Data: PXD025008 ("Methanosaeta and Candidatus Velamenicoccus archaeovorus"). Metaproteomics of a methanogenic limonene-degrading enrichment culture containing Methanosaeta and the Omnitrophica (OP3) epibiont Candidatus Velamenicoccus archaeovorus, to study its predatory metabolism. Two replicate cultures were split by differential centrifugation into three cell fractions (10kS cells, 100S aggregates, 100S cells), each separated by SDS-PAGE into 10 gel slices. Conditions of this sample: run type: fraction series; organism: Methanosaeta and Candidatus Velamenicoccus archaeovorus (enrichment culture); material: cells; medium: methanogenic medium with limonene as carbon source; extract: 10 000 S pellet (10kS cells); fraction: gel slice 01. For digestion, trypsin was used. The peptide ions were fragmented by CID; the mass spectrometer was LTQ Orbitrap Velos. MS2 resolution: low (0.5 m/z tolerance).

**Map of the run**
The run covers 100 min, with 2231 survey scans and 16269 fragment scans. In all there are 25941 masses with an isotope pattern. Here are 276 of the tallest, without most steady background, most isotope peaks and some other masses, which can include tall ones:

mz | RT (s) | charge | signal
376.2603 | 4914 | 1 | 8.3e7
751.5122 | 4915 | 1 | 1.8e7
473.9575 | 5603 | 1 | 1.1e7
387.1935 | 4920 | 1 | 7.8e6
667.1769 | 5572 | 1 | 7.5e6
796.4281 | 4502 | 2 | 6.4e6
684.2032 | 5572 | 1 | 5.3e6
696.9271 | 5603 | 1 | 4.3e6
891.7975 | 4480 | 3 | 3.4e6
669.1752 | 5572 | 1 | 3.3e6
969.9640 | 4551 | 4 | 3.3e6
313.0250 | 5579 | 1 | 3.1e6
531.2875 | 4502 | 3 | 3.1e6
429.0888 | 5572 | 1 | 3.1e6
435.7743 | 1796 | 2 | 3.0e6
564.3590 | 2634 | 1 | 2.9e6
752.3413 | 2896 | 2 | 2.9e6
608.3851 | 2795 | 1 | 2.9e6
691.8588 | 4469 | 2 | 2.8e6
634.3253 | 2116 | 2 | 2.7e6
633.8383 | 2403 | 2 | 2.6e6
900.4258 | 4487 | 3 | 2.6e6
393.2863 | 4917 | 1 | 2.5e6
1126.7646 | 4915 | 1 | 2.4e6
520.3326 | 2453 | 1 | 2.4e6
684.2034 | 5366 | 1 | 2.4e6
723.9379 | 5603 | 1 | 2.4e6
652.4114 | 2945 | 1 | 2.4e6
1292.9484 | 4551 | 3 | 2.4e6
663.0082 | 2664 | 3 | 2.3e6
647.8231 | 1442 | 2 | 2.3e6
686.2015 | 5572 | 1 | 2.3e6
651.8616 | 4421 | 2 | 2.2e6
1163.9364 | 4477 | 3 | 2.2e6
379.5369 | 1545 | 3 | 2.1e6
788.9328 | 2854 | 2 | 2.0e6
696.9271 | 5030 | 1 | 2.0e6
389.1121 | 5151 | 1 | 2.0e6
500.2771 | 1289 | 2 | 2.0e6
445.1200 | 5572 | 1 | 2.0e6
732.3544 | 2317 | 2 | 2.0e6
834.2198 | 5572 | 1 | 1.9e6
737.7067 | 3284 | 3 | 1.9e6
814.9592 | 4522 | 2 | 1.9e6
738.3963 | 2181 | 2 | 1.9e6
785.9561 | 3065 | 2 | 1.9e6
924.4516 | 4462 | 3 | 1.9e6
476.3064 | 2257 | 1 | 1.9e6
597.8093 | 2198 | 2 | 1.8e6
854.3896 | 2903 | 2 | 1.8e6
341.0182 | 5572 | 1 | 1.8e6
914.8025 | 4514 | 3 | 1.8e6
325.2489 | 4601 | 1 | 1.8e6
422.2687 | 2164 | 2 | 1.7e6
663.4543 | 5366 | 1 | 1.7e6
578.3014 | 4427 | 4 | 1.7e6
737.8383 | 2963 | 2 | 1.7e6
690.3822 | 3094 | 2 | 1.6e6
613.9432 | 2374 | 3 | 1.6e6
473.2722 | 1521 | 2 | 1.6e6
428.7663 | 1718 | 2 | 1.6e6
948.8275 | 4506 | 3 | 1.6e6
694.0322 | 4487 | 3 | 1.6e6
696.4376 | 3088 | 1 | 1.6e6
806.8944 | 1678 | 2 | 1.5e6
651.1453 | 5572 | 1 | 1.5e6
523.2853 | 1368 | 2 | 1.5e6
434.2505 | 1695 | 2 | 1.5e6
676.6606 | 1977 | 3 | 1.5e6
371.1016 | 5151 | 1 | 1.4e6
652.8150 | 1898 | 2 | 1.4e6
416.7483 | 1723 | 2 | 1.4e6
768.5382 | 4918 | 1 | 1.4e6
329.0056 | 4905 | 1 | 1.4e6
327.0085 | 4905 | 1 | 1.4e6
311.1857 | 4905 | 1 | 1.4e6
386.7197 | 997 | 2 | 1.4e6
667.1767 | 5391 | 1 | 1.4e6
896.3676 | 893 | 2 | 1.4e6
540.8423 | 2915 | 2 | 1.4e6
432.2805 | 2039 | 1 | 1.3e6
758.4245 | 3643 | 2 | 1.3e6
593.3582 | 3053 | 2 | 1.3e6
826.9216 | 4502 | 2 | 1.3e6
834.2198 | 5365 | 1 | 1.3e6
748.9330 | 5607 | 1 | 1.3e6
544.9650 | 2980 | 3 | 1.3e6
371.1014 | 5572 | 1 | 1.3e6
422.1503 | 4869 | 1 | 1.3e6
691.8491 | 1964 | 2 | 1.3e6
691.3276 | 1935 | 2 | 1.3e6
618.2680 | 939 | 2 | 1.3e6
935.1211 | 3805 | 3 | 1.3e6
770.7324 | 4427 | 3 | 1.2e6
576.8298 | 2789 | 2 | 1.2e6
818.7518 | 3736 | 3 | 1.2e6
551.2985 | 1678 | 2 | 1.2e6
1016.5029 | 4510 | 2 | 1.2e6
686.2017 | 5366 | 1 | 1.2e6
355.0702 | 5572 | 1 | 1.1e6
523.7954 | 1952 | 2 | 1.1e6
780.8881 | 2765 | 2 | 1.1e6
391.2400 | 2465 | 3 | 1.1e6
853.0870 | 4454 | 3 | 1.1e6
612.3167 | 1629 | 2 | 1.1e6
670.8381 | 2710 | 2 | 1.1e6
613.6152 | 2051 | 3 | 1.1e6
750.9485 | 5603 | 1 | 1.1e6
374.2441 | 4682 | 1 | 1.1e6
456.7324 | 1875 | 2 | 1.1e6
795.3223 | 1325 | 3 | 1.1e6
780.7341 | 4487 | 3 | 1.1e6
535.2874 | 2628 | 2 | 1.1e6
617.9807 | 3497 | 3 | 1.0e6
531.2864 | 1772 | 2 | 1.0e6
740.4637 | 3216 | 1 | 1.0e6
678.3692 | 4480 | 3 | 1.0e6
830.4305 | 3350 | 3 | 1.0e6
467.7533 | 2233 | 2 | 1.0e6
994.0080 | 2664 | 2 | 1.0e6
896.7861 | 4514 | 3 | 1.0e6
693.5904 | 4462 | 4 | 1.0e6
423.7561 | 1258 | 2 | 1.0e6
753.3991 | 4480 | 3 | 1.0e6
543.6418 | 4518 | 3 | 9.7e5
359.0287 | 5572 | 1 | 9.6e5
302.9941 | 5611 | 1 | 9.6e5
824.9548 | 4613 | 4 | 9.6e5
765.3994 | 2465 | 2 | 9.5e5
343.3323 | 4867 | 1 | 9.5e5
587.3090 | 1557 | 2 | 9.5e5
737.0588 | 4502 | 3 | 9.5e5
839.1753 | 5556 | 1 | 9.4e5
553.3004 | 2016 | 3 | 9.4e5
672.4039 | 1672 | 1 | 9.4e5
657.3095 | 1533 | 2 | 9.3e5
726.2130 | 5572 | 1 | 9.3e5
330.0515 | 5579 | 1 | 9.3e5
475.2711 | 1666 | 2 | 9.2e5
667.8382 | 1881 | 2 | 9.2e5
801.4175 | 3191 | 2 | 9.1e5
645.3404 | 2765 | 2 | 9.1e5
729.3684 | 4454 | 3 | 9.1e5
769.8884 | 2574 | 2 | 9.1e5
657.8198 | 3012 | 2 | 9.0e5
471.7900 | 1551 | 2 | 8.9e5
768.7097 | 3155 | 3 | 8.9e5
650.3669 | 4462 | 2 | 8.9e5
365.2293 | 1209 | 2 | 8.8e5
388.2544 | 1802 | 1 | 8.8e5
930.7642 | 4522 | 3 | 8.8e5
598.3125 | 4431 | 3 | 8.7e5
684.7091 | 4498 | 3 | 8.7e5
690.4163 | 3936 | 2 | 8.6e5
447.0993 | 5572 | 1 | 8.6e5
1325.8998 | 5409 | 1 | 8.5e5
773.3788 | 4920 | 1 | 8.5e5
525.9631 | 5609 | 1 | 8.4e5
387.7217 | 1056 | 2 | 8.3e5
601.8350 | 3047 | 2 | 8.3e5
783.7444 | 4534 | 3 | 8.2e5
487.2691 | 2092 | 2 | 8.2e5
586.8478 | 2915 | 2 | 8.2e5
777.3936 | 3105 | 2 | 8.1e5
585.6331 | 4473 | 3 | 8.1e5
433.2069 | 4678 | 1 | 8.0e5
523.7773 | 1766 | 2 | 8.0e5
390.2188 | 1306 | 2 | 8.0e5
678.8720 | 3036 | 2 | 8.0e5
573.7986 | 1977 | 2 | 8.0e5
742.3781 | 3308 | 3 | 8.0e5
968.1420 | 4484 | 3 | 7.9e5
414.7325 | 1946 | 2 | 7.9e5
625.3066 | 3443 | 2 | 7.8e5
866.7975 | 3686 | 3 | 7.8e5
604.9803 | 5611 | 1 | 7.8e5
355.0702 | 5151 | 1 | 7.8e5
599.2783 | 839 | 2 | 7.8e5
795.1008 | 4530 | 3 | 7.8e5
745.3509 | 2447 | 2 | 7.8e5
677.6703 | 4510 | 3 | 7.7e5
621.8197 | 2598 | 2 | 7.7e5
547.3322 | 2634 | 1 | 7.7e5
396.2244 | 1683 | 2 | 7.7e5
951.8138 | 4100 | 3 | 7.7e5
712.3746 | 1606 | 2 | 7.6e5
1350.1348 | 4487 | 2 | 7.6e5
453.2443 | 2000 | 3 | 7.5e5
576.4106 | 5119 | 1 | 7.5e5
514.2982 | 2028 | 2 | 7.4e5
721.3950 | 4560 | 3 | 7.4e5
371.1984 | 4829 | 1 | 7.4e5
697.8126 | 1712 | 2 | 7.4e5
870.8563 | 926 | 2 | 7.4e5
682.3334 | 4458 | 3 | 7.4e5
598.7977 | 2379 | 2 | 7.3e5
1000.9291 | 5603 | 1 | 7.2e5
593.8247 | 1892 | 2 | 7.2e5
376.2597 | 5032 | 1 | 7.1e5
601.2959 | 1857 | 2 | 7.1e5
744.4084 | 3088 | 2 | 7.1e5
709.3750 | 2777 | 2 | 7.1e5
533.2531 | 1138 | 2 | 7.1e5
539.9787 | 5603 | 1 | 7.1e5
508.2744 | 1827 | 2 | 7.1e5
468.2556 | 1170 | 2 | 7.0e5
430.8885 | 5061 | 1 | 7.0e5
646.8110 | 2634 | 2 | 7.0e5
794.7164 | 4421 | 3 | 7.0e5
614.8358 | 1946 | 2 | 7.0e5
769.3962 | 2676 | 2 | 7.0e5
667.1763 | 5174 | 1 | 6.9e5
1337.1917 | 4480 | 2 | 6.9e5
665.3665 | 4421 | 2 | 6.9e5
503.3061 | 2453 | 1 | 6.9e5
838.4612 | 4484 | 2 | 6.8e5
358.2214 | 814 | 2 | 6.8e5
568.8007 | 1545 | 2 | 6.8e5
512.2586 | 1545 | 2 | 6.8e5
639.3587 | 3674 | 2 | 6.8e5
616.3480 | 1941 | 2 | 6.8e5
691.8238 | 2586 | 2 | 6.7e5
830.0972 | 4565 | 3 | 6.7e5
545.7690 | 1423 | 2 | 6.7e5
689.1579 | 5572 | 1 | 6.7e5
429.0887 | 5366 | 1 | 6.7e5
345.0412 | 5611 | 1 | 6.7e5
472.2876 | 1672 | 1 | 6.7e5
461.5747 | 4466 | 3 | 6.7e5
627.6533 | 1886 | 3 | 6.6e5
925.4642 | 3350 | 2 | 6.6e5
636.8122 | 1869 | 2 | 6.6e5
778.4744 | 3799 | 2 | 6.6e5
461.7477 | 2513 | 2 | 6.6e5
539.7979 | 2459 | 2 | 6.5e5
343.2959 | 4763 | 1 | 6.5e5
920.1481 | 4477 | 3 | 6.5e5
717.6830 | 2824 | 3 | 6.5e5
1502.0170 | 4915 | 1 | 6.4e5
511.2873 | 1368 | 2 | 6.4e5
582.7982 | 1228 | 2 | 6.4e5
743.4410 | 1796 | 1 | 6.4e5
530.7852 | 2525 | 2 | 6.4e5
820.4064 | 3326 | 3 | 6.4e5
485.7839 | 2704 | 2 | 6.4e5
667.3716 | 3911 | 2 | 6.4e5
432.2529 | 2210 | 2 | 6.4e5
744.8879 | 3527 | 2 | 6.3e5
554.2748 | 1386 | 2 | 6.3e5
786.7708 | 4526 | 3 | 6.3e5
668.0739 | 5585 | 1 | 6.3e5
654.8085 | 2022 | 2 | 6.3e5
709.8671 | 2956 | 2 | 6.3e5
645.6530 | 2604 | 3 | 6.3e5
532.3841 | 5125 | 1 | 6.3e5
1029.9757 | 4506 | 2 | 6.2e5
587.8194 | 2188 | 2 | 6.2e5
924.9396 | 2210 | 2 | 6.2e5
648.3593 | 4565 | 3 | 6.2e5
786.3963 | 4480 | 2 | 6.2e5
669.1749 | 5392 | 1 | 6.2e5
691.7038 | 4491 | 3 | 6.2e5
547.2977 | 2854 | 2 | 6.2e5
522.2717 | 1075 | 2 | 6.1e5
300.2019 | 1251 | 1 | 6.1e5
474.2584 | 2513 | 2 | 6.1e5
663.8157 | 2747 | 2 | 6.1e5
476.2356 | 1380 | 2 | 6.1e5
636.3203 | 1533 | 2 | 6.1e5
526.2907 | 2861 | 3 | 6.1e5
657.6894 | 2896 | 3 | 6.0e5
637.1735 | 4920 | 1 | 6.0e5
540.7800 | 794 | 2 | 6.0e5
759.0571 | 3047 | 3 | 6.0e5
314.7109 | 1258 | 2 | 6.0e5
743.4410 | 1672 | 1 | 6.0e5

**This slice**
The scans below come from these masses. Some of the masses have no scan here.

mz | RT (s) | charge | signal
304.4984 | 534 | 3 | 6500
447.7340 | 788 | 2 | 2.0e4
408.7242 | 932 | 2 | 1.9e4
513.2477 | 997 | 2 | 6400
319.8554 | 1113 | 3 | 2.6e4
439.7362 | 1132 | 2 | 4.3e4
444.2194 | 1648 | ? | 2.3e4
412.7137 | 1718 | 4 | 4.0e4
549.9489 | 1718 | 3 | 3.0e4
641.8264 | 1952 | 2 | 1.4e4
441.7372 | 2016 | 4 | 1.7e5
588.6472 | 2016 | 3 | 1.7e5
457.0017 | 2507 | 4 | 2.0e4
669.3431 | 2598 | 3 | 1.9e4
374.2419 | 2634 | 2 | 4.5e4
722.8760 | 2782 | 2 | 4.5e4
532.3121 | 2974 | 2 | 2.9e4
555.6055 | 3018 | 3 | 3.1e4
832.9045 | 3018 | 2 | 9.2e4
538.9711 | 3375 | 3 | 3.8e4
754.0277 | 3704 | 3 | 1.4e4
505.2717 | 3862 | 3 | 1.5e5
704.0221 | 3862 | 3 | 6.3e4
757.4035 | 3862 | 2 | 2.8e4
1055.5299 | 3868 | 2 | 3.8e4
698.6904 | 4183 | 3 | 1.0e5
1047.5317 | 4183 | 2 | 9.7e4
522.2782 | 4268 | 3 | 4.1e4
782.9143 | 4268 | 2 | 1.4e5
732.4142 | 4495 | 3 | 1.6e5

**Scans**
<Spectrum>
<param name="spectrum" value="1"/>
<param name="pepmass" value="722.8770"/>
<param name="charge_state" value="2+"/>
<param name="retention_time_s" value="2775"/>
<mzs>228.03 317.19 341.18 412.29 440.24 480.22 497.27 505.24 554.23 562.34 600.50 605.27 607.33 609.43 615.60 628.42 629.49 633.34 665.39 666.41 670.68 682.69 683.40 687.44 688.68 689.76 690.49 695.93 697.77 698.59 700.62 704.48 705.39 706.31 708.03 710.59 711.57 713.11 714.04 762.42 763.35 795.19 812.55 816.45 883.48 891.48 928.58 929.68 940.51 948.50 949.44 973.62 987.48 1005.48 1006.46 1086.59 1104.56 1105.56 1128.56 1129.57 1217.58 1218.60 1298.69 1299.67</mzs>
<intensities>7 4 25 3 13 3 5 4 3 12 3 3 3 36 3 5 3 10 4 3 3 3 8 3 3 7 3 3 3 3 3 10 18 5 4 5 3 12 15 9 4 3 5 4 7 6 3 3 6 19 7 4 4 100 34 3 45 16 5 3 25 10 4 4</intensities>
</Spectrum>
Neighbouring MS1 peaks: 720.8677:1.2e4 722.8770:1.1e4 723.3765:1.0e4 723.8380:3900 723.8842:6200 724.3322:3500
Suggested sequence: NILVGGEEAGGMGLK
Confidence: 99%
Close rivals: none
Assignments:
228.03: b(2)
341.18: b(3)
412.29: a(4)
440.24: b(4)
480.22: b(5)-NH3
497.27: b(5)
505.24: y(5)
554.23: b(6)
562.34: y(6)
609.43: y(13)^2+
633.34: y(7)
665.39: b(7)-H2O
683.40: b(7)
714.04: p-H2O^2+
762.42: y(8)
763.35: y(8) 13C
812.55: b(8)
883.48: b(9)
891.48: y(9)
940.51: b(10)
948.50: y(10)
949.44: y(10) 13C
987.48: y(11)-H2O
1005.48: y(11)
1006.46: y(11) 13C
1086.59: y(12)-H2O
1104.56: y(12)
1105.56: y(12) 13C
1128.56: b(12)
1129.57: b(12) 13C
1217.58: y(13)
1218.60: y(13) 13C
1298.69: b(14)
1299.67: b(14) 13C

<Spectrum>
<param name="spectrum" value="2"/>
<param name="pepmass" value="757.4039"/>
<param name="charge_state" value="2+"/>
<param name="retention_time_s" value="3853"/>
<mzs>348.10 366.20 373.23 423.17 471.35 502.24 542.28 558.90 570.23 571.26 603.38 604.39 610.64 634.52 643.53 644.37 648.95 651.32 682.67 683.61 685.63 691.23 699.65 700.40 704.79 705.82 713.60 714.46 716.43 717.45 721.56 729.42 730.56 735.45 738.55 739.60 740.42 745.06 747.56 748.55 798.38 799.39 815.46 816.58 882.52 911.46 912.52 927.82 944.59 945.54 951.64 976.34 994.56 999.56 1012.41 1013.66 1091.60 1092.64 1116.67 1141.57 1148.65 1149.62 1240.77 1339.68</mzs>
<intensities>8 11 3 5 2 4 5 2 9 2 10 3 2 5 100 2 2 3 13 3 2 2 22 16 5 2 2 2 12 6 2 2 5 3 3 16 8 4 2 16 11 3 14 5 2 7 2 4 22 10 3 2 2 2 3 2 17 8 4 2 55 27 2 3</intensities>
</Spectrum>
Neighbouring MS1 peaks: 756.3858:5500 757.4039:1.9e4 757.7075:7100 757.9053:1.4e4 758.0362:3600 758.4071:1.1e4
Suggested sequence: DLHGFEVITEVVR
Confidence: 99%
Close rivals: none
Assignments:
348.10: b(3)-H2O
366.20: b(3)
373.23: y(3)
423.17: b(4)
502.24: y(4)
542.28: a(5)
570.23: b(5)
571.26: b(5) 13C
603.38: y(5)
604.39: y(5) 13C
643.53: y(11)^2+
716.43: y(6)
717.45: y(6) 13C
748.55: p-H2O^2+
798.38: b(7)
799.39: b(7) 13C
815.46: y(7)
816.58: y(7) 13C
911.46: b(8)
912.52: b(8) 13C
944.59: y(8)
945.54: y(8) 13C
994.56: b(9)-H2O
1012.41: b(9)
1091.60: y(9)
1092.64: y(9) 13C
1141.57: b(10)
1148.65: y(10)
1149.62: y(10) 13C
1339.68: b(12)

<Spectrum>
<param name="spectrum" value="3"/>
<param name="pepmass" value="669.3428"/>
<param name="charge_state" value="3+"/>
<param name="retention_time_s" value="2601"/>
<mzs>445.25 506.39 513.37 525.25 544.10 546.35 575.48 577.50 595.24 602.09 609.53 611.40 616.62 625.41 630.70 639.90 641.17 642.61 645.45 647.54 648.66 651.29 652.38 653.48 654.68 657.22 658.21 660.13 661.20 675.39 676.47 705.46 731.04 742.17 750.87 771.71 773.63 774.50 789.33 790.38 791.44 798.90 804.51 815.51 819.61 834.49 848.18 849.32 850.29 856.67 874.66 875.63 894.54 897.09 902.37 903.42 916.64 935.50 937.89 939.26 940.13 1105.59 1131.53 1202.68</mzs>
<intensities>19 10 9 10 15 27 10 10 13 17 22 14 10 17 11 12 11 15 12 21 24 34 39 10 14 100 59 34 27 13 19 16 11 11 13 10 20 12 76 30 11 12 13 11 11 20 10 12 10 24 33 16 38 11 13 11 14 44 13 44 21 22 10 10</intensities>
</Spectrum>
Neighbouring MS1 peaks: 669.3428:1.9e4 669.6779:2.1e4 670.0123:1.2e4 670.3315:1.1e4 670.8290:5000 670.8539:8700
Suggested sequence: YKTIAVQADNLNEELER
Confidence: 99%
Close rivals: none
Assignments:
506.39: b(4)
546.35: y(4)
577.50: b(5)
602.09: y(10)^2+
609.53: b(11)^2+
675.39: y(5)
676.47: b(6)
731.04: b(13)^2+
750.87: y(13)^2+
789.33: y(6)
790.38: y(6) 13C
804.51: b(7)
902.37: y(7)
916.64: b(16)^2+
1131.53: y(9)
1202.68: y(10)

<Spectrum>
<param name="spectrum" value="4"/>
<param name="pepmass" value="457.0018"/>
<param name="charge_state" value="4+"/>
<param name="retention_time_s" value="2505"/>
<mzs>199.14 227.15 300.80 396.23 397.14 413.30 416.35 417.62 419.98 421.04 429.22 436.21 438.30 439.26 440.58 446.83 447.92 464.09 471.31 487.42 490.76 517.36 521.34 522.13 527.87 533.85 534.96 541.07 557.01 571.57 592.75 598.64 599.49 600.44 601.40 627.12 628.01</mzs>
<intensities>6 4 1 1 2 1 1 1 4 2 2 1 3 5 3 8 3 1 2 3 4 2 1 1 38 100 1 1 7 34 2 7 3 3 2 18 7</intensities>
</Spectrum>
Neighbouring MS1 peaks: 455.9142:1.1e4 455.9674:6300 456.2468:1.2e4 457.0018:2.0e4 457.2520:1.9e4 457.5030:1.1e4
Suggested sequence: LIEDNKADYYLALRK
Confidence: 95%
Close rivals: none
Assignments:
199.14: a(2)
227.15: b(2)
487.42: y(4)
527.87: y(13)-H2O^3+
533.85: y(13)^3+
557.01: y(9)^2+
571.57: y(14)^3+

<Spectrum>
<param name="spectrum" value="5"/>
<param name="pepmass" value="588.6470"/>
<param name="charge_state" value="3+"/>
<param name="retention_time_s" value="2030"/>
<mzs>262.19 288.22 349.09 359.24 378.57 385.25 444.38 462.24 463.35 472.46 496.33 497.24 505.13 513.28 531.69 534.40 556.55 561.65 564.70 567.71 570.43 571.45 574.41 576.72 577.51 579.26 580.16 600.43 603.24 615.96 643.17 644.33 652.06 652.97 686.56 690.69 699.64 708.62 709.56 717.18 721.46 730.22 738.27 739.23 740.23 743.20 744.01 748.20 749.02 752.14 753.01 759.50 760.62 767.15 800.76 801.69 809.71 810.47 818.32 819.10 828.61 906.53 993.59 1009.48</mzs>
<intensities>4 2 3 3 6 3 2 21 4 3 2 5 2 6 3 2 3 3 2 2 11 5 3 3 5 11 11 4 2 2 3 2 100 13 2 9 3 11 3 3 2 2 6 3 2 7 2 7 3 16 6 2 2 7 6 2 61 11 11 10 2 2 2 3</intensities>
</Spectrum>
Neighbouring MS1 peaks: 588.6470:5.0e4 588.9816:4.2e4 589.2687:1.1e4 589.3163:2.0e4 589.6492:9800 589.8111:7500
Suggested sequence: IRDITRPATYDISDK
Confidence: 99%
Close rivals: none
Assignments:
262.19: y(2)
349.09: y(3)
385.25: b(3)
462.24: y(4)
463.35: y(4) 13C
652.06: b(11)^2+
690.69: y(12)^2+
708.62: b(12)^2+
752.14: b(13)^2+
809.71: b(14)^2+
1009.48: y(9)

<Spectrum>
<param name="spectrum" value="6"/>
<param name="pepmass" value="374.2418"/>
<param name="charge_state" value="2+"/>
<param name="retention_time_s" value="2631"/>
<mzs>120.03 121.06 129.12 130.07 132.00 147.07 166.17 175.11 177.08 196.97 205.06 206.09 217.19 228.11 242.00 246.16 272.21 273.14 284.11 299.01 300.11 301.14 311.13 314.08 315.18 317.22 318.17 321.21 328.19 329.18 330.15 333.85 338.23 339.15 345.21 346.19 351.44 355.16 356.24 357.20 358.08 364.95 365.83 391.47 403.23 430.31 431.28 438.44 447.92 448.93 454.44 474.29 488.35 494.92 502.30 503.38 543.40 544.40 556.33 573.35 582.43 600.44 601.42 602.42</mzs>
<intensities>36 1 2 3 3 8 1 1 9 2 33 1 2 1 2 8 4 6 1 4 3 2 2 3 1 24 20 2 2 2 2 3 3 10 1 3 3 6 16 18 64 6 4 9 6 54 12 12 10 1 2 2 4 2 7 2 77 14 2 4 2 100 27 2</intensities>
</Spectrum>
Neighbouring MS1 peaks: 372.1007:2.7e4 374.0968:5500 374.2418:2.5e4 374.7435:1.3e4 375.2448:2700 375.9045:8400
Suggested sequence: FGLLAVK
Confidence: 99%
Close rivals: none
Assignments:
130.07: y(1)-NH3
147.07: y(1)
177.08: a(2)
205.06: b(2)
246.16: y(2)
272.21: y(5)^2+
317.22: y(3)
318.17: b(3)
403.23: a(4)
430.31: y(4)
431.28: b(4)
474.29: a(5)
502.30: b(5)
503.38: b(5) 13C
543.40: y(5)
544.40: y(5) 13C
573.35: a(6)
600.44: y(6)

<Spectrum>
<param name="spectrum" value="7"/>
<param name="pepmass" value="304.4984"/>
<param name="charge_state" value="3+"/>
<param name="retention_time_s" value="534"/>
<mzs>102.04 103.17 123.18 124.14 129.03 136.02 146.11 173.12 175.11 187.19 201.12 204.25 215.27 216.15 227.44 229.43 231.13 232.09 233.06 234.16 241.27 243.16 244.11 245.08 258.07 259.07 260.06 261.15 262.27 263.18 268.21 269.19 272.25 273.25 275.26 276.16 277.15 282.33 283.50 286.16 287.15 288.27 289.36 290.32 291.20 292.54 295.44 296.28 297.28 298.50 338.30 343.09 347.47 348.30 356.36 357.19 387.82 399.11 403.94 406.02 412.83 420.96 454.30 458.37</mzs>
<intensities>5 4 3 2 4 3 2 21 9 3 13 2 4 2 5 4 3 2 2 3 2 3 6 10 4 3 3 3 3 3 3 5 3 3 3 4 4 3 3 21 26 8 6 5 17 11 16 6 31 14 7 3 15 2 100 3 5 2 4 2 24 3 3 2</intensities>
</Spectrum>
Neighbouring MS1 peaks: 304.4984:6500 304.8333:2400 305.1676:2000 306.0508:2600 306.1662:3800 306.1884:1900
Suggested sequence: SLKEYGSK
Confidence: 98%
Close rivals: none
Assignments:
173.12: a(2)
201.12: b(2)
234.16: y(2)
291.20: y(3)
292.54: y(5)^2+
356.36: y(6)^2+
412.83: y(7)^2+
454.30: y(4)

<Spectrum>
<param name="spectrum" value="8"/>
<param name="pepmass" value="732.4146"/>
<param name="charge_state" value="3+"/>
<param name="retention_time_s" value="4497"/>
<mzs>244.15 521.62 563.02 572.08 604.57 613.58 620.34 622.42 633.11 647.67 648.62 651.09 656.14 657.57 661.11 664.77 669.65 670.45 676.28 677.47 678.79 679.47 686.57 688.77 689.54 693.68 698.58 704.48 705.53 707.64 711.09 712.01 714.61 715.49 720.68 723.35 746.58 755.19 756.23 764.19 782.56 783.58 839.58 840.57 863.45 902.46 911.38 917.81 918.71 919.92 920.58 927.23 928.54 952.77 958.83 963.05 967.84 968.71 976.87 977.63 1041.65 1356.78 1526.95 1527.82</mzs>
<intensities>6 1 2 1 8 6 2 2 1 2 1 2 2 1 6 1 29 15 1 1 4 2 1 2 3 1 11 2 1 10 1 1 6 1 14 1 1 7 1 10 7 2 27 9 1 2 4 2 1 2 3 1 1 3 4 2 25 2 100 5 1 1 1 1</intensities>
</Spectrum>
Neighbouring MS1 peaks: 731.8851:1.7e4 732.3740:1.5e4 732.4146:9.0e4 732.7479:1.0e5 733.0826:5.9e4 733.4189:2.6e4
Suggested sequence: ERDDVVTLLTTIGLPTNIPK
Confidence: 99%
Close rivals: none
Assignments:
244.15: y(2)
613.58: b(11)-H2O^2+
669.65: y(6)
670.45: y(6) 13C
678.79: b(12)^2+
689.54: y(19)^3+
698.58: b(13)-H2O^2+
707.64: b(13)^2+
714.61: b(6)
715.49: b(6) 13C
755.19: b(14)-H2O^2+
764.19: b(14)^2+
782.56: y(7)
783.58: y(7) 13C
839.58: y(8)
952.77: y(9)
967.84: b(18)-H2O^2+
976.87: b(18)^2+

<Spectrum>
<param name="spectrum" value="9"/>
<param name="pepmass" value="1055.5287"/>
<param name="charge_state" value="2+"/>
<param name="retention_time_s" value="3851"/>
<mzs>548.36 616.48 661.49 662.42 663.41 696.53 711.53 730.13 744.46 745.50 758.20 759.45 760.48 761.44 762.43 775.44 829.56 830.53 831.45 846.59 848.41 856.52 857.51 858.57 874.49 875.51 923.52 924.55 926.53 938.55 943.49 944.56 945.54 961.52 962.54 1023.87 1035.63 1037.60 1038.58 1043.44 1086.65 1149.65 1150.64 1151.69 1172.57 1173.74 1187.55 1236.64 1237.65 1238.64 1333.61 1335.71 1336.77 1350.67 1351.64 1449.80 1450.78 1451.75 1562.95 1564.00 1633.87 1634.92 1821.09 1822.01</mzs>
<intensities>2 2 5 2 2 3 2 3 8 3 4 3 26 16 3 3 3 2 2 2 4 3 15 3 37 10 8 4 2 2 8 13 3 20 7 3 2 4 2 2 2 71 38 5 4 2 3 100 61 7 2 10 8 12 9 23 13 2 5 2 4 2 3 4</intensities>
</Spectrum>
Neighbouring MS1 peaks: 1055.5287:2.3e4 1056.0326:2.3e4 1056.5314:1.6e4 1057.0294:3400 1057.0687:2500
Suggested sequence: YALEAINVSPEYPM(ox)LIDR
Confidence: 99%
Close rivals: none
Assignments:
548.36: b(5)
661.49: b(6)
662.42: b(6) 13C
663.41: y(5)
760.48: y(6)
761.44: y(6) 13C
775.44: b(7)
856.52: b(8)-H2O
857.51: b(8)-NH3
858.57: b(8)-NH3 13C
874.49: b(8)
875.51: b(8) 13C
923.52: y(7)
924.55: y(7) 13C
943.49: b(9)-H2O
944.56: b(9)-NH3
945.54: b(9)-NH3 13C
961.52: b(9)
962.54: b(9) 13C
1035.63: y(8)-NH3
1149.65: y(9)
1150.64: y(9) 13C
1187.55: b(11)
1236.64: y(10)
1237.65: y(10) 13C
1335.71: y(11)
1336.77: y(11) 13C
1350.67: b(12)
1351.64: b(12) 13C
1449.80: y(12)
1450.78: y(12) 13C
1562.95: y(13)
1564.00: y(13) 13C
1633.87: y(14)
1634.92: y(14) 13C
1821.09: b(16)
1822.01: b(16) 13C

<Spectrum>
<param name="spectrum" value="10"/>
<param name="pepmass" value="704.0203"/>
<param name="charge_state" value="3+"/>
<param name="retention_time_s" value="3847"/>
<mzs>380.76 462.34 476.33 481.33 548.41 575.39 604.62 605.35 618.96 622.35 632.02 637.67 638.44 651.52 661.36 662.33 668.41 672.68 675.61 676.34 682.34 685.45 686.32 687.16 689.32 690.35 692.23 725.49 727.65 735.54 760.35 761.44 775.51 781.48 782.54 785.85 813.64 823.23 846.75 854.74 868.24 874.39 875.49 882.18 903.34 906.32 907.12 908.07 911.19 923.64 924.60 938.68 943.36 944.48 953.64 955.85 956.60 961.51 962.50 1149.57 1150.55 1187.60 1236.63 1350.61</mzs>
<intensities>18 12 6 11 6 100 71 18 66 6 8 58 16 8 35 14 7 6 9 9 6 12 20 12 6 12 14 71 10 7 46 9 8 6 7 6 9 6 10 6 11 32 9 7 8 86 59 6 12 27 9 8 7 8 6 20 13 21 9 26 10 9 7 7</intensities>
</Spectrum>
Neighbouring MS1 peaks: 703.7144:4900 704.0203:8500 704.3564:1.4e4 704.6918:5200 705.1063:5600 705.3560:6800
The same neutral mass as scan 9, at another charge and at about the same time. The peaks in common include that scan's b(7), b(8), b(9), b(11), b(12), y(6), y(9) and y(10).
Suggested sequence: YALEAINVSPEYPM(ox)LIDR
Confidence: 99%
Close rivals: none
Assignments:
380.76: y(6)^2+
462.34: y(7)^2+
481.33: b(9)^2+
548.41: b(5)
575.39: y(9)^2+
618.96: y(10)^2+
661.36: b(6)
662.33: b(6) 13C
668.41: y(11)^2+
725.49: y(12)^2+
760.35: y(6)
761.44: y(6) 13C
775.51: b(7)
874.39: b(8)
875.49: b(8) 13C
882.18: y(15)^2+
911.19: b(16)^2+
938.68: y(16)^2+
944.48: b(9)-NH3
961.51: b(9)
962.50: b(9) 13C
1149.57: y(9)
1150.55: y(9) 13C
1187.60: b(11)
1236.63: y(10)
1350.61: b(12)

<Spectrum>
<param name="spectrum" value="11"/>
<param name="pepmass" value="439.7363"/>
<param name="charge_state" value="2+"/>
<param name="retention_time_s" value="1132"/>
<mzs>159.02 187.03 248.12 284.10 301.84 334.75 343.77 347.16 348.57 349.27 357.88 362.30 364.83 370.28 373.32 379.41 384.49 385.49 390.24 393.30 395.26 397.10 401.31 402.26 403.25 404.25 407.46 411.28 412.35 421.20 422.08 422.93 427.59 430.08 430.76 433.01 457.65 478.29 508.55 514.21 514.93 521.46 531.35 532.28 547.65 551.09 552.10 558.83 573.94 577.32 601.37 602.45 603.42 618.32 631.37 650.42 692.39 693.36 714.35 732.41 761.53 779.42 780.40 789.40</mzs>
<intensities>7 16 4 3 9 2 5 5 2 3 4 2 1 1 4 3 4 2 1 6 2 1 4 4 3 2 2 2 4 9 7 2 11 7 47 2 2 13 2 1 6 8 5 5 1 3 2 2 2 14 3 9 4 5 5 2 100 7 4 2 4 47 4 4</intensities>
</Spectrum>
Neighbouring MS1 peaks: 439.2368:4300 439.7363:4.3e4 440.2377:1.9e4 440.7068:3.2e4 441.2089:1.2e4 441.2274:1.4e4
Suggested sequence: VSDVMVTK
Confidence: 99%
Close rivals: none
Assignments:
187.03: b(2)
248.12: y(2)
284.10: b(3)-H2O
347.16: y(3)
401.31: b(4)
430.76: p-H2O^2+
478.29: y(4)
532.28: b(5)
577.32: y(5)
631.37: b(6)
692.39: y(6)
693.36: y(6) 13C
714.35: b(7)-H2O
732.41: b(7)
779.42: y(7)
780.40: y(7) 13C

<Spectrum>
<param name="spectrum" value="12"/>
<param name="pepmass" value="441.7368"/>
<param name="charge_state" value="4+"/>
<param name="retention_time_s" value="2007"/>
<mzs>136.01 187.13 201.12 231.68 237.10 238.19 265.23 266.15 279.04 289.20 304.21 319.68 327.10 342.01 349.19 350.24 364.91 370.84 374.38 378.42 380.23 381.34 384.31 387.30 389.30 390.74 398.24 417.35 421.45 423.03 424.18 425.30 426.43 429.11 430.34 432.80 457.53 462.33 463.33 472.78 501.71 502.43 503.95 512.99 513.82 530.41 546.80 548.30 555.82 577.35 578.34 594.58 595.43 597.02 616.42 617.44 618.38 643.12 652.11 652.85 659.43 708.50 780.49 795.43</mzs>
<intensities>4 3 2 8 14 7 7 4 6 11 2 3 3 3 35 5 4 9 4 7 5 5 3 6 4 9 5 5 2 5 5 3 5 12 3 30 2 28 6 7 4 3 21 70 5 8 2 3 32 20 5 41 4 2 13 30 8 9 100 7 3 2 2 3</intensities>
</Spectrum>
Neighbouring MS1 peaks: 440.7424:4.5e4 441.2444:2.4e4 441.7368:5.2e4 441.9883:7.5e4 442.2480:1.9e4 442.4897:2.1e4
Same neutral mass as scan 5, at another charge and at about the same time. The peaks in common include scan 5's b(11)^2+, y(3) and y(4).
Suggested sequence: IRDITRPATYDISDK
Confidence: 99%
Close rivals: none
Assignments:
289.20: y(5)^2+
349.19: y(3)
350.24: y(3) 13C
370.84: y(6)^2+
462.33: y(4)
463.33: y(4) 13C
503.95: b(9)-H2O^2+
512.99: b(9)^2+
577.35: y(5)
578.34: y(5) 13C
594.58: b(10)^2+
643.12: b(11)-H2O^2+
652.11: b(11)^2+

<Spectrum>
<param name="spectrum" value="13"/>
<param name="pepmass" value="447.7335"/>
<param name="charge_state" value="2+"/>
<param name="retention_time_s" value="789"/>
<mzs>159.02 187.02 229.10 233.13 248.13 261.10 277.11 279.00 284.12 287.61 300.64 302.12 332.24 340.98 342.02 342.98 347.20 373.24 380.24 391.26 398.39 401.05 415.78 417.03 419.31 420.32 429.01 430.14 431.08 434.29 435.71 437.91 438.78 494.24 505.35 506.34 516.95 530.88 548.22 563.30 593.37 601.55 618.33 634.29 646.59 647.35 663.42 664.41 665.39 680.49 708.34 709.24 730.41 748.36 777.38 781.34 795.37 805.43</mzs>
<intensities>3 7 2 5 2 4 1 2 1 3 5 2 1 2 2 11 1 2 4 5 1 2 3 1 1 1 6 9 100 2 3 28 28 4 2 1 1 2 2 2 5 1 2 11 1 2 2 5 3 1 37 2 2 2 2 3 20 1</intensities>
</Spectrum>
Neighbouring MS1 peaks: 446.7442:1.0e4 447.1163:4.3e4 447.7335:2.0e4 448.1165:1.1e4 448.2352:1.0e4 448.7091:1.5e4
Relative to scan 11, the neutral mass is about 15.99 Da heavier. Recurring here: that scan's b(2). Moved by the same mass: that scan's y(4) to 494.24, y(5) to 593.37, y(6) to 708.34, y(7) to 795.37.
Suggested sequence: VSDVM(ox)VTK
Confidence: 99%
Close rivals: none
Assignments:
159.02: a(2)
187.02: b(2)
494.24: y(4)
593.37: y(5)
708.34: y(6)
709.24: y(6) 13C
795.37: y(7)

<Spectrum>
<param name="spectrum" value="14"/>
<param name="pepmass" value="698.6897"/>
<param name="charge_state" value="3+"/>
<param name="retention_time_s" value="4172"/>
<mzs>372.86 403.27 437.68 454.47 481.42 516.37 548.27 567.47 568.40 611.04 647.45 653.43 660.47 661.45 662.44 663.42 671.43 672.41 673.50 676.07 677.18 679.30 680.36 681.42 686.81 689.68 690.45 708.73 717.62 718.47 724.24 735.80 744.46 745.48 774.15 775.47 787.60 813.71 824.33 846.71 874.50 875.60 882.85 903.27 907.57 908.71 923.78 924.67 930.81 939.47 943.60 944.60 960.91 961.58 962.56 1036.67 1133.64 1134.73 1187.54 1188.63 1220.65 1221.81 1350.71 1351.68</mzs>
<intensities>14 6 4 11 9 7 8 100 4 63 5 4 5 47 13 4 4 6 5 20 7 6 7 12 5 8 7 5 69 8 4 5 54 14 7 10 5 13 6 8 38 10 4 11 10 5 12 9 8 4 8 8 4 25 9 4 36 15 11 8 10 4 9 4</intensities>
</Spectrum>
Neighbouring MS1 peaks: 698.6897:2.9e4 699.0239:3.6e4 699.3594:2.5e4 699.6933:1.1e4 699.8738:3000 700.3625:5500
Against scan 10, this peptide measures about 15.99 Da lighter. Shared peaks include scan 10's b(5), b(6), b(7), b(8), b(9), b(9)^2+, b(11) and b(12). Shifted by that mass, divided by the ion's charge: that scan's b(16)^2+ to 903.27, y(6) to 744.46, y(6)^2+ to 372.86, y(7)^2+ to 454.47, y(9) to 1133.64.
Suggested sequence: YALEAINVSPEYPMLIDR
Confidence: 99%
Close rivals: none
Assignments:
372.86: y(6)^2+
403.27: y(3)
454.47: y(7)^2+
481.42: b(9)^2+
516.37: y(4)
548.27: b(5)
567.47: y(9)^2+
611.04: y(10)^2+
647.45: y(5)
660.47: y(11)^2+
661.45: b(6)
662.44: b(6) 13C
676.07: b(12)^2+
717.62: y(12)^2+
744.46: y(6)
745.48: y(6) 13C
774.15: y(13)^2+
775.47: b(7)
846.71: b(15)^2+
874.50: b(8)
875.60: b(8) 13C
903.27: b(16)^2+
907.57: y(7)
908.71: y(7) 13C
943.60: b(9)-H2O
961.58: b(9)
962.56: b(9) 13C
1036.67: y(8)
1133.64: y(9)
1134.73: y(9) 13C
1187.54: b(11)
1188.63: b(11) 13C
1220.65: y(10)
1221.81: y(10) 13C
1350.71: b(12)
1351.68: b(12) 13C

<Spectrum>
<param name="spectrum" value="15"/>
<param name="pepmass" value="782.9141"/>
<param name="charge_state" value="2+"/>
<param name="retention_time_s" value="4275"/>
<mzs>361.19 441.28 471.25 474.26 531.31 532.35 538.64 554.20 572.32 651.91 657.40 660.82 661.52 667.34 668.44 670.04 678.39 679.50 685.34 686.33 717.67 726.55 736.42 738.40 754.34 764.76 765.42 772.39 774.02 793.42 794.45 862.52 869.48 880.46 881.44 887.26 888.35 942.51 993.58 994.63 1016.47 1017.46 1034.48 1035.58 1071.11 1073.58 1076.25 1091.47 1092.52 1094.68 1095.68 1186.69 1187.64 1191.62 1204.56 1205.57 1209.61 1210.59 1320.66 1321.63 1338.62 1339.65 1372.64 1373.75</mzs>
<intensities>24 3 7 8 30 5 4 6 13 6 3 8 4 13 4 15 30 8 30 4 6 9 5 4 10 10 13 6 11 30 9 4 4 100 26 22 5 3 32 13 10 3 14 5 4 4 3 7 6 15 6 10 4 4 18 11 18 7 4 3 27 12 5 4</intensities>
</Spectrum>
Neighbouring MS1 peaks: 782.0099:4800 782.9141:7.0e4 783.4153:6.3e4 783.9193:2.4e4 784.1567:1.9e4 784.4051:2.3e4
Suggested sequence: ILEDTLSDFGLSVR
Confidence: 99%
Close rivals: none
Assignments:
361.19: y(3)
471.25: b(4)
474.26: y(4)
531.31: y(5)
532.35: y(5) 13C
554.20: b(5)-H2O
572.32: b(5)
657.40: a(6)
660.82: y(12)-H2O^2+
667.34: b(6)-H2O
668.44: b(6)-H2O 13C
670.04: y(12)^2+
678.39: y(6)
679.50: y(6) 13C
685.34: b(6)
686.33: b(6) 13C
726.55: y(13)^2+
754.34: b(7)-H2O
772.39: b(7)
774.02: p-H2O^2+
793.42: y(7)
794.45: y(7) 13C
862.52: y(8)-H2O
869.48: b(8)-H2O
880.46: y(8)
881.44: y(8) 13C
993.58: y(9)
994.63: y(9) 13C
1016.47: b(9)-H2O
1017.46: b(9)-H2O 13C
1034.48: b(9)
1035.58: b(9) 13C
1073.58: b(10)-H2O
1091.47: b(10)
1094.68: y(10)
1095.68: y(10) 13C
1191.62: y(11)-H2O
1204.56: b(11)
1205.57: b(11) 13C
1209.61: y(11)
1210.59: y(11) 13C
1320.66: y(12)-H2O
1338.62: y(12)
1339.65: y(12) 13C
1372.64: b(13)-H2O
1373.75: b(13)-H2O 13C

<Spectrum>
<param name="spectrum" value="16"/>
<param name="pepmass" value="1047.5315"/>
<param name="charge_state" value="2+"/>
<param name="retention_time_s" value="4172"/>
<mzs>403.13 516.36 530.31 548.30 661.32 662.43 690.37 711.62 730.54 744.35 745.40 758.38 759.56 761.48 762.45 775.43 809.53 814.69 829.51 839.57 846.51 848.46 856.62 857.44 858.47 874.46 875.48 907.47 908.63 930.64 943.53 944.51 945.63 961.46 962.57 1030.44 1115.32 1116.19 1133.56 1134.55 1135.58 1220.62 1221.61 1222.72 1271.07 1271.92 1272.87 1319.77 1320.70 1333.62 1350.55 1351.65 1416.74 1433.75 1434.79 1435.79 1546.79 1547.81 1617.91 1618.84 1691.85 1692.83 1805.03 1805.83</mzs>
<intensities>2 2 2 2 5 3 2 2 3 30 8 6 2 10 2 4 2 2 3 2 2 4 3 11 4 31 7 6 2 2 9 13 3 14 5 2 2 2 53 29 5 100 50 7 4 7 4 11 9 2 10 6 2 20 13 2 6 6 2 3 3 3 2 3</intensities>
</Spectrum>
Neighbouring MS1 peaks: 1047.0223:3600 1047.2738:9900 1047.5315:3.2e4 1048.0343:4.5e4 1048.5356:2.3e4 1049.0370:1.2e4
The same neutral mass as scan 14, in a different charge state and at about the same time. Shared peaks include scan 14's b(8), b(9), b(12), y(4), y(6), y(7), y(9) and y(10).
Suggested sequence: YALEAINVSPEYPMLIDR
Confidence: 99%
Close rivals: none
Assignments:
516.36: y(4)
530.31: b(5)-H2O
548.30: b(5)
661.32: b(6)
662.43: b(6) 13C
744.35: y(6)
745.40: y(6) 13C
758.38: b(7)-NH3
759.56: b(7)-NH3 13C
775.43: b(7)
846.51: a(8)
857.44: b(8)-NH3
858.47: b(8)-NH3 13C
874.46: b(8)
875.48: b(8) 13C
907.47: y(7)
908.63: y(7) 13C
930.64: y(16)^2+
943.53: b(9)-H2O
944.51: b(9)-NH3
945.63: b(9)-NH3 13C
961.46: b(9)
962.57: b(9) 13C
1133.56: y(9)
1134.55: y(9) 13C
1220.62: y(10)
1221.61: y(10) 13C
1319.77: y(11)
1320.70: y(11) 13C
1333.62: b(12)-NH3
1350.55: b(12)
1351.65: b(12) 13C
1433.75: y(12)
1434.79: y(12) 13C
1546.79: y(13)
1547.81: y(13) 13C
1617.91: y(14)
1691.85: b(15)
1692.83: b(15) 13C

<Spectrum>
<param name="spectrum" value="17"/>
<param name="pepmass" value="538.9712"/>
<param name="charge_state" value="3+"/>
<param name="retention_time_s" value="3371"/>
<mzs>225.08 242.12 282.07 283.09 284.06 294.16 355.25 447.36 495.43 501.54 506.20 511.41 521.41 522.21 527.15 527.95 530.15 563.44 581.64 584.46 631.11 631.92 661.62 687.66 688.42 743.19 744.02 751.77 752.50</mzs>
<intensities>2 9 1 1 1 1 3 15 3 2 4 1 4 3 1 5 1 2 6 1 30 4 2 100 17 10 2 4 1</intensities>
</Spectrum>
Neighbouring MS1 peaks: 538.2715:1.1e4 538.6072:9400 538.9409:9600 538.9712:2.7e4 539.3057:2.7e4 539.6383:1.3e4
Suggested sequence: LQIVAPVREWEFK
Confidence: 99%
Close rivals: none
Assignments:
225.08: b(2)-NH3
242.12: b(2)
355.25: b(3)
501.54: y(12)^3+
581.64: y(9)^2+
631.11: y(10)^2+
687.66: y(11)^2+
751.77: y(12)^2+

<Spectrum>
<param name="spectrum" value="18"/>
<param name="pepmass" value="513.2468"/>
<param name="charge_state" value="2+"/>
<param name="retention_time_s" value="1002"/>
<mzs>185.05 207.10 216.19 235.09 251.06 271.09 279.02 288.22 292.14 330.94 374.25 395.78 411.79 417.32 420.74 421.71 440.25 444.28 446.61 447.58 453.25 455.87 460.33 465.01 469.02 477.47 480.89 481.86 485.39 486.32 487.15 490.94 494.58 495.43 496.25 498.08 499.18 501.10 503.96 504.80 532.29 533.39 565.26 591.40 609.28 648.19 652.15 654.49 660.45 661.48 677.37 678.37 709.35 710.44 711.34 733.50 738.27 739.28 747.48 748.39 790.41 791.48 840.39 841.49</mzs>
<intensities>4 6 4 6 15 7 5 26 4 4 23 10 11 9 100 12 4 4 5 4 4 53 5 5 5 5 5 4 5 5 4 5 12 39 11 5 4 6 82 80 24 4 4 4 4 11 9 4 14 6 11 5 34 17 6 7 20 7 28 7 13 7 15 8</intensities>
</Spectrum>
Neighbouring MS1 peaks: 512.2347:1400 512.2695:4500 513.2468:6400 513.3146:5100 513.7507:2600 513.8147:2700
Suggested sequence: DYSKDEIR
Confidence: 85%
Close rivals: none
Assignments:
251.06: a(2)
288.22: y(2)
374.25: y(6)^2+
417.32: y(3)
455.87: y(7)^2+
503.96: p-H2O^2+
532.29: y(4)
533.39: y(4) 13C
591.40: b(5)-H2O
609.28: b(5)
660.45: y(5)
661.48: y(5) 13C
738.27: b(6)
739.28: b(6) 13C
747.48: y(6)
748.39: y(6) 13C

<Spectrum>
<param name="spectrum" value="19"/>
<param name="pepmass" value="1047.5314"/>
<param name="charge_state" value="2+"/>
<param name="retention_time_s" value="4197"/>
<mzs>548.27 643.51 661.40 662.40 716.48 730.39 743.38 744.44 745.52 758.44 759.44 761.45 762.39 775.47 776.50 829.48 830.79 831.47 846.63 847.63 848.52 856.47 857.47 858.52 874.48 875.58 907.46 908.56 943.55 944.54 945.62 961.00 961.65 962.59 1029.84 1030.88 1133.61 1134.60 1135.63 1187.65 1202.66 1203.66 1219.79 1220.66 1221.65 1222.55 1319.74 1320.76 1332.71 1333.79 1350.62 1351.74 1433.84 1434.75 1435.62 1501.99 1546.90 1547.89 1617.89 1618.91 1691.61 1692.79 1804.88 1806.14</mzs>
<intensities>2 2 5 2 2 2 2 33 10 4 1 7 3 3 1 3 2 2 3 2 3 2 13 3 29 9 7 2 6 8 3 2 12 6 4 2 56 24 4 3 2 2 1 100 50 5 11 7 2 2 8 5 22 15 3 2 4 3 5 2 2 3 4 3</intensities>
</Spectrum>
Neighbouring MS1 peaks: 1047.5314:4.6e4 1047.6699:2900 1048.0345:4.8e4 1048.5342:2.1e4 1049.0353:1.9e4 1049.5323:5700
The same precursor as scan 16 and at about the same time. Shared peaks include scan 16's y(6), y(7), y(9), y(10), y(11), y(12), y(13) and y(14).
Suggested sequence: YALEAINVSPEYPMLIDR
Confidence: 99%
Close rivals: none
Assignments:
661.40: b(6)
662.40: b(6) 13C
744.44: y(6)
745.52: y(6) 13C
758.44: b(7)-NH3
759.44: b(7)-NH3 13C
775.47: b(7)
776.50: b(7) 13C
846.63: a(8)
856.47: b(8)-H2O
857.47: b(8)-NH3
858.52: b(8)-NH3 13C
874.48: b(8)
875.58: b(8) 13C
907.46: y(7)
908.56: y(7) 13C
943.55: b(9)-H2O
944.54: b(9)-NH3
945.62: b(9)-NH3 13C
961.65: b(9)
962.59: b(9) 13C
1133.61: y(9)
1134.60: y(9) 13C
1187.65: b(11)
1202.66: y(10)-H2O
1220.66: y(10)
1221.65: y(10) 13C
1319.74: y(11)
1320.76: y(11) 13C
1332.71: b(12)-H2O
1333.79: b(12)-NH3
1350.62: b(12)
1351.74: b(12) 13C
1433.84: y(12)
1434.75: y(12) 13C
1546.90: y(13)
1547.89: y(13) 13C
1617.89: y(14)
1618.91: y(14) 13C
1804.88: b(16)

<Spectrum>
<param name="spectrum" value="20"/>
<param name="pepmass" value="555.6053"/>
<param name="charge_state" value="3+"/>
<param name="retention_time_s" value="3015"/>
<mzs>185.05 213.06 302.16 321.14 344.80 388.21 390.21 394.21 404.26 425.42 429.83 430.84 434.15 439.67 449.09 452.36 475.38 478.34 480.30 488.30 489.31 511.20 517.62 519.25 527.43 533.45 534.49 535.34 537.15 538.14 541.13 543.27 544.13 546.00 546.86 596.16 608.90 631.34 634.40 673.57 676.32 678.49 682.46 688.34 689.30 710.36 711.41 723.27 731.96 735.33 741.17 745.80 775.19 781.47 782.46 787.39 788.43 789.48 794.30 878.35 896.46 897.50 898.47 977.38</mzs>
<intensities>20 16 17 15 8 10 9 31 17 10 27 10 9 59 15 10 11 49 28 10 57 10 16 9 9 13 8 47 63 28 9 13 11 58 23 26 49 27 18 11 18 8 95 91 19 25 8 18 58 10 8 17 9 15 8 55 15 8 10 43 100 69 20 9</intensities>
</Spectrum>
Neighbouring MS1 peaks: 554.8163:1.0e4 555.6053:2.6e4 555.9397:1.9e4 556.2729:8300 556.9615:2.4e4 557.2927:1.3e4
Suggested sequence: SDVFFNPAVGDQNVR
Confidence: 99%
Close rivals: none
Assignments:
185.05: b(2)-H2O
302.16: b(3)
344.80: y(6)^2+
388.21: y(3)
394.21: y(7)^2+
404.26: b(7)^2+
429.83: y(8)^2+
439.67: b(8)^2+
478.34: y(9)^2+
489.31: b(9)^2+
535.34: y(10)^2+
608.90: y(11)^2+
631.34: y(5)
682.46: y(12)^2+
688.34: y(6)
689.30: y(6) 13C
710.36: b(6)
711.41: b(6) 13C
731.96: y(13)^2+
745.80: b(14)^2+
787.39: y(7)
788.43: y(7) 13C
878.35: b(8)
977.38: b(9)

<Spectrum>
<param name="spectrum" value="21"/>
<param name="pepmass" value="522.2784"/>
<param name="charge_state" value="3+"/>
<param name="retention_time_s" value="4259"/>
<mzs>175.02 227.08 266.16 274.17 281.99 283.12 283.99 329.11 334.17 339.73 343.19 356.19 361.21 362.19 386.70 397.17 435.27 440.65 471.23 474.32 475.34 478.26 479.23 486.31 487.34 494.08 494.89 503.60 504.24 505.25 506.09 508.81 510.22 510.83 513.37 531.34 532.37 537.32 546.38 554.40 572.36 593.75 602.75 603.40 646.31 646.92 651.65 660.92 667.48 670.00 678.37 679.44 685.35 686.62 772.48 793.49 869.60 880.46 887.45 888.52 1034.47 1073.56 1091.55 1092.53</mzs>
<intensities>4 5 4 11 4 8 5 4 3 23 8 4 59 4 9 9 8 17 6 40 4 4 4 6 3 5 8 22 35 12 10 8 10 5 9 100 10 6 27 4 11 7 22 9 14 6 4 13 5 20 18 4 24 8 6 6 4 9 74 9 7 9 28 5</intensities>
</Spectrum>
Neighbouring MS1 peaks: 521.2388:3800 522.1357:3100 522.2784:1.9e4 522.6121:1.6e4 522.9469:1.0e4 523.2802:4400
Same neutral mass as scan 15, at another charge and at about the same time. Recurring here: scan 15's b(10), y(3), y(4), y(5), y(6), y(7), y(8) and y(12)^2+.
Suggested sequence: ILEDTLSDFGLSVR
Confidence: 99%
Close rivals: none
Assignments:
175.02: y(1)
266.16: y(5)^2+
274.17: y(2)
339.73: y(6)^2+
343.19: y(3)-H2O or b(6)^2+
356.19: b(3)
361.21: y(3)
362.19: y(3) 13C
386.70: b(7)^2+
397.17: y(7)^2+
435.27: b(8)-H2O^2+
440.65: y(8)^2+
471.23: b(4)
474.32: y(4)
475.34: y(4) 13C
508.81: b(9)-H2O^2+
513.37: y(5)-H2O
531.34: y(5)
532.37: y(5) 13C
537.32: b(10)-H2O^2+
546.38: b(10)^2+
572.36: b(5)
602.75: b(11)^2+
646.31: b(12)^2+
660.92: y(12)-H2O^2+
670.00: y(12)^2+
678.37: y(6)
679.44: y(6) 13C
685.35: b(6)
772.48: b(7)
793.49: y(7)
880.46: y(8)
887.45: b(8)
888.52: b(8) 13C
1034.47: b(9)
1073.56: b(10)-H2O
1091.55: b(10)
1092.53: b(10) 13C

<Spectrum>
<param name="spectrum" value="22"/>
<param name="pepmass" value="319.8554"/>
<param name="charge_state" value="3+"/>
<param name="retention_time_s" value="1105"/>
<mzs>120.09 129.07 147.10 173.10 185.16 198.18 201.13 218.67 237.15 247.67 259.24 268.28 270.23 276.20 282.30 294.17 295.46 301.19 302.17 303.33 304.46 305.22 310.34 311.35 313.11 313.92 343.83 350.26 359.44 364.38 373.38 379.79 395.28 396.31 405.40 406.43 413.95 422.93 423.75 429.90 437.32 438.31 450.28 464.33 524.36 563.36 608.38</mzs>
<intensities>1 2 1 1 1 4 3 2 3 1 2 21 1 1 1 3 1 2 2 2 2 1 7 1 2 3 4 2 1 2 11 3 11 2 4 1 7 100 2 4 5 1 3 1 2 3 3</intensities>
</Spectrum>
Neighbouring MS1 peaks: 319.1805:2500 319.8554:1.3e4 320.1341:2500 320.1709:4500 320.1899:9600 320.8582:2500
Suggested sequence: IVHGGVTFK
Confidence: 99%
Close rivals: none
Assignments:
198.18: y(3)^2+
294.17: y(2)
373.38: y(7)^2+
395.28: y(3)
396.31: y(3) 13C
422.93: y(8)^2+
563.36: b(6)
608.38: y(6)

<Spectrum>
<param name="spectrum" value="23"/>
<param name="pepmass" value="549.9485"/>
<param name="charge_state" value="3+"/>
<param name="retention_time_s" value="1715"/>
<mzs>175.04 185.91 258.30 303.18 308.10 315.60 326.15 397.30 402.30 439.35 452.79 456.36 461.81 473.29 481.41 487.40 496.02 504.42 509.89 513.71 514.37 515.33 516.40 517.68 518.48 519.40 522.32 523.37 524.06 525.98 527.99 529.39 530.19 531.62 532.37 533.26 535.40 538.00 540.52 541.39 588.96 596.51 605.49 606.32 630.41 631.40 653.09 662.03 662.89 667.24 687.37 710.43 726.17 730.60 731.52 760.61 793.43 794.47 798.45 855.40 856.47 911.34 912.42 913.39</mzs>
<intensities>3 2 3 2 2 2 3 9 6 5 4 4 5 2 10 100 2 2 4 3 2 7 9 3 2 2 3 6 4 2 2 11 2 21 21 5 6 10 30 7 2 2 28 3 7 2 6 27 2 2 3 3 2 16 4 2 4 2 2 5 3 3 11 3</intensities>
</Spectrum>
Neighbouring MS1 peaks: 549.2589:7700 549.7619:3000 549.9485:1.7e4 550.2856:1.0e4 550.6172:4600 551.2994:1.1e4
Suggested sequence: TSHLTGEEYDIVKR
Confidence: 99%
Close rivals: none
Assignments:
175.04: y(1)
303.18: y(2)
326.15: b(3)
397.30: y(6)^2+
402.30: y(3)
439.35: b(4)
461.81: y(7)^2+
481.41: y(12)-H2O^3+
487.40: y(12)^3+
509.89: b(9)^2+
515.33: y(4)
516.40: y(13)^3+
522.32: b(5)-H2O
540.52: b(5)
541.39: b(5) 13C
605.49: y(10)^2+
630.41: y(5)
631.40: y(5) 13C
662.03: y(11)^2+
730.60: y(12)^2+
793.43: y(6)
794.47: y(6) 13C
855.40: b(8)
856.47: b(8) 13C

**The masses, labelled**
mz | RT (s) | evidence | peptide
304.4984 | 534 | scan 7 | SLKEYGSK
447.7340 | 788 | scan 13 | VSDVM(ox)VTK
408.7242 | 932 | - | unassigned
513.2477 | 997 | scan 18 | DYSKDEIR
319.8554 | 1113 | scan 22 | IVHGGVTFK
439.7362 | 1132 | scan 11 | VSDVMVTK
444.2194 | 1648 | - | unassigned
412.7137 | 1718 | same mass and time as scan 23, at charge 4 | TSHLTGEEYDIVKR
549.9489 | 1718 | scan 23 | TSHLTGEEYDIVKR
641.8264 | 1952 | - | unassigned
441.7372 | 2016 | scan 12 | IRDITRPATYDISDK
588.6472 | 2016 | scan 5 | IRDITRPATYDISDK
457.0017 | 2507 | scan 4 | LIEDNKADYYLALRK
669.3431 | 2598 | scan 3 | YKTIAVQADNLNEELER
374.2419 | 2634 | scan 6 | FGLLAVK
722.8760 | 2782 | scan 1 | NILVGGEEAGGMGLK
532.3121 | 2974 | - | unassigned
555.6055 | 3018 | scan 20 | SDVFFNPAVGDQNVR
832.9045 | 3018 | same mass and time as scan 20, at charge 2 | SDVFFNPAVGDQNVR
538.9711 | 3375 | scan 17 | LQIVAPVREWEFK
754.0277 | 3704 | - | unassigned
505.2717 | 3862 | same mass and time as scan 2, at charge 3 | DLHGFEVITEVVR
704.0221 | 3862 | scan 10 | YALEAINVSPEYPM(ox)LIDR
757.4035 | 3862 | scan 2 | DLHGFEVITEVVR
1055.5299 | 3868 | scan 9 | YALEAINVSPEYPM(ox)LIDR
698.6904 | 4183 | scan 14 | YALEAINVSPEYPMLIDR
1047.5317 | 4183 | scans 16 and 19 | YALEAINVSPEYPMLIDR
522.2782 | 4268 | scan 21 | ILEDTLSDFGLSVR
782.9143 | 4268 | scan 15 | ILEDTLSDFGLSVR
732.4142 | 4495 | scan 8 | ERDDVVTLLTTIGLPTNIPK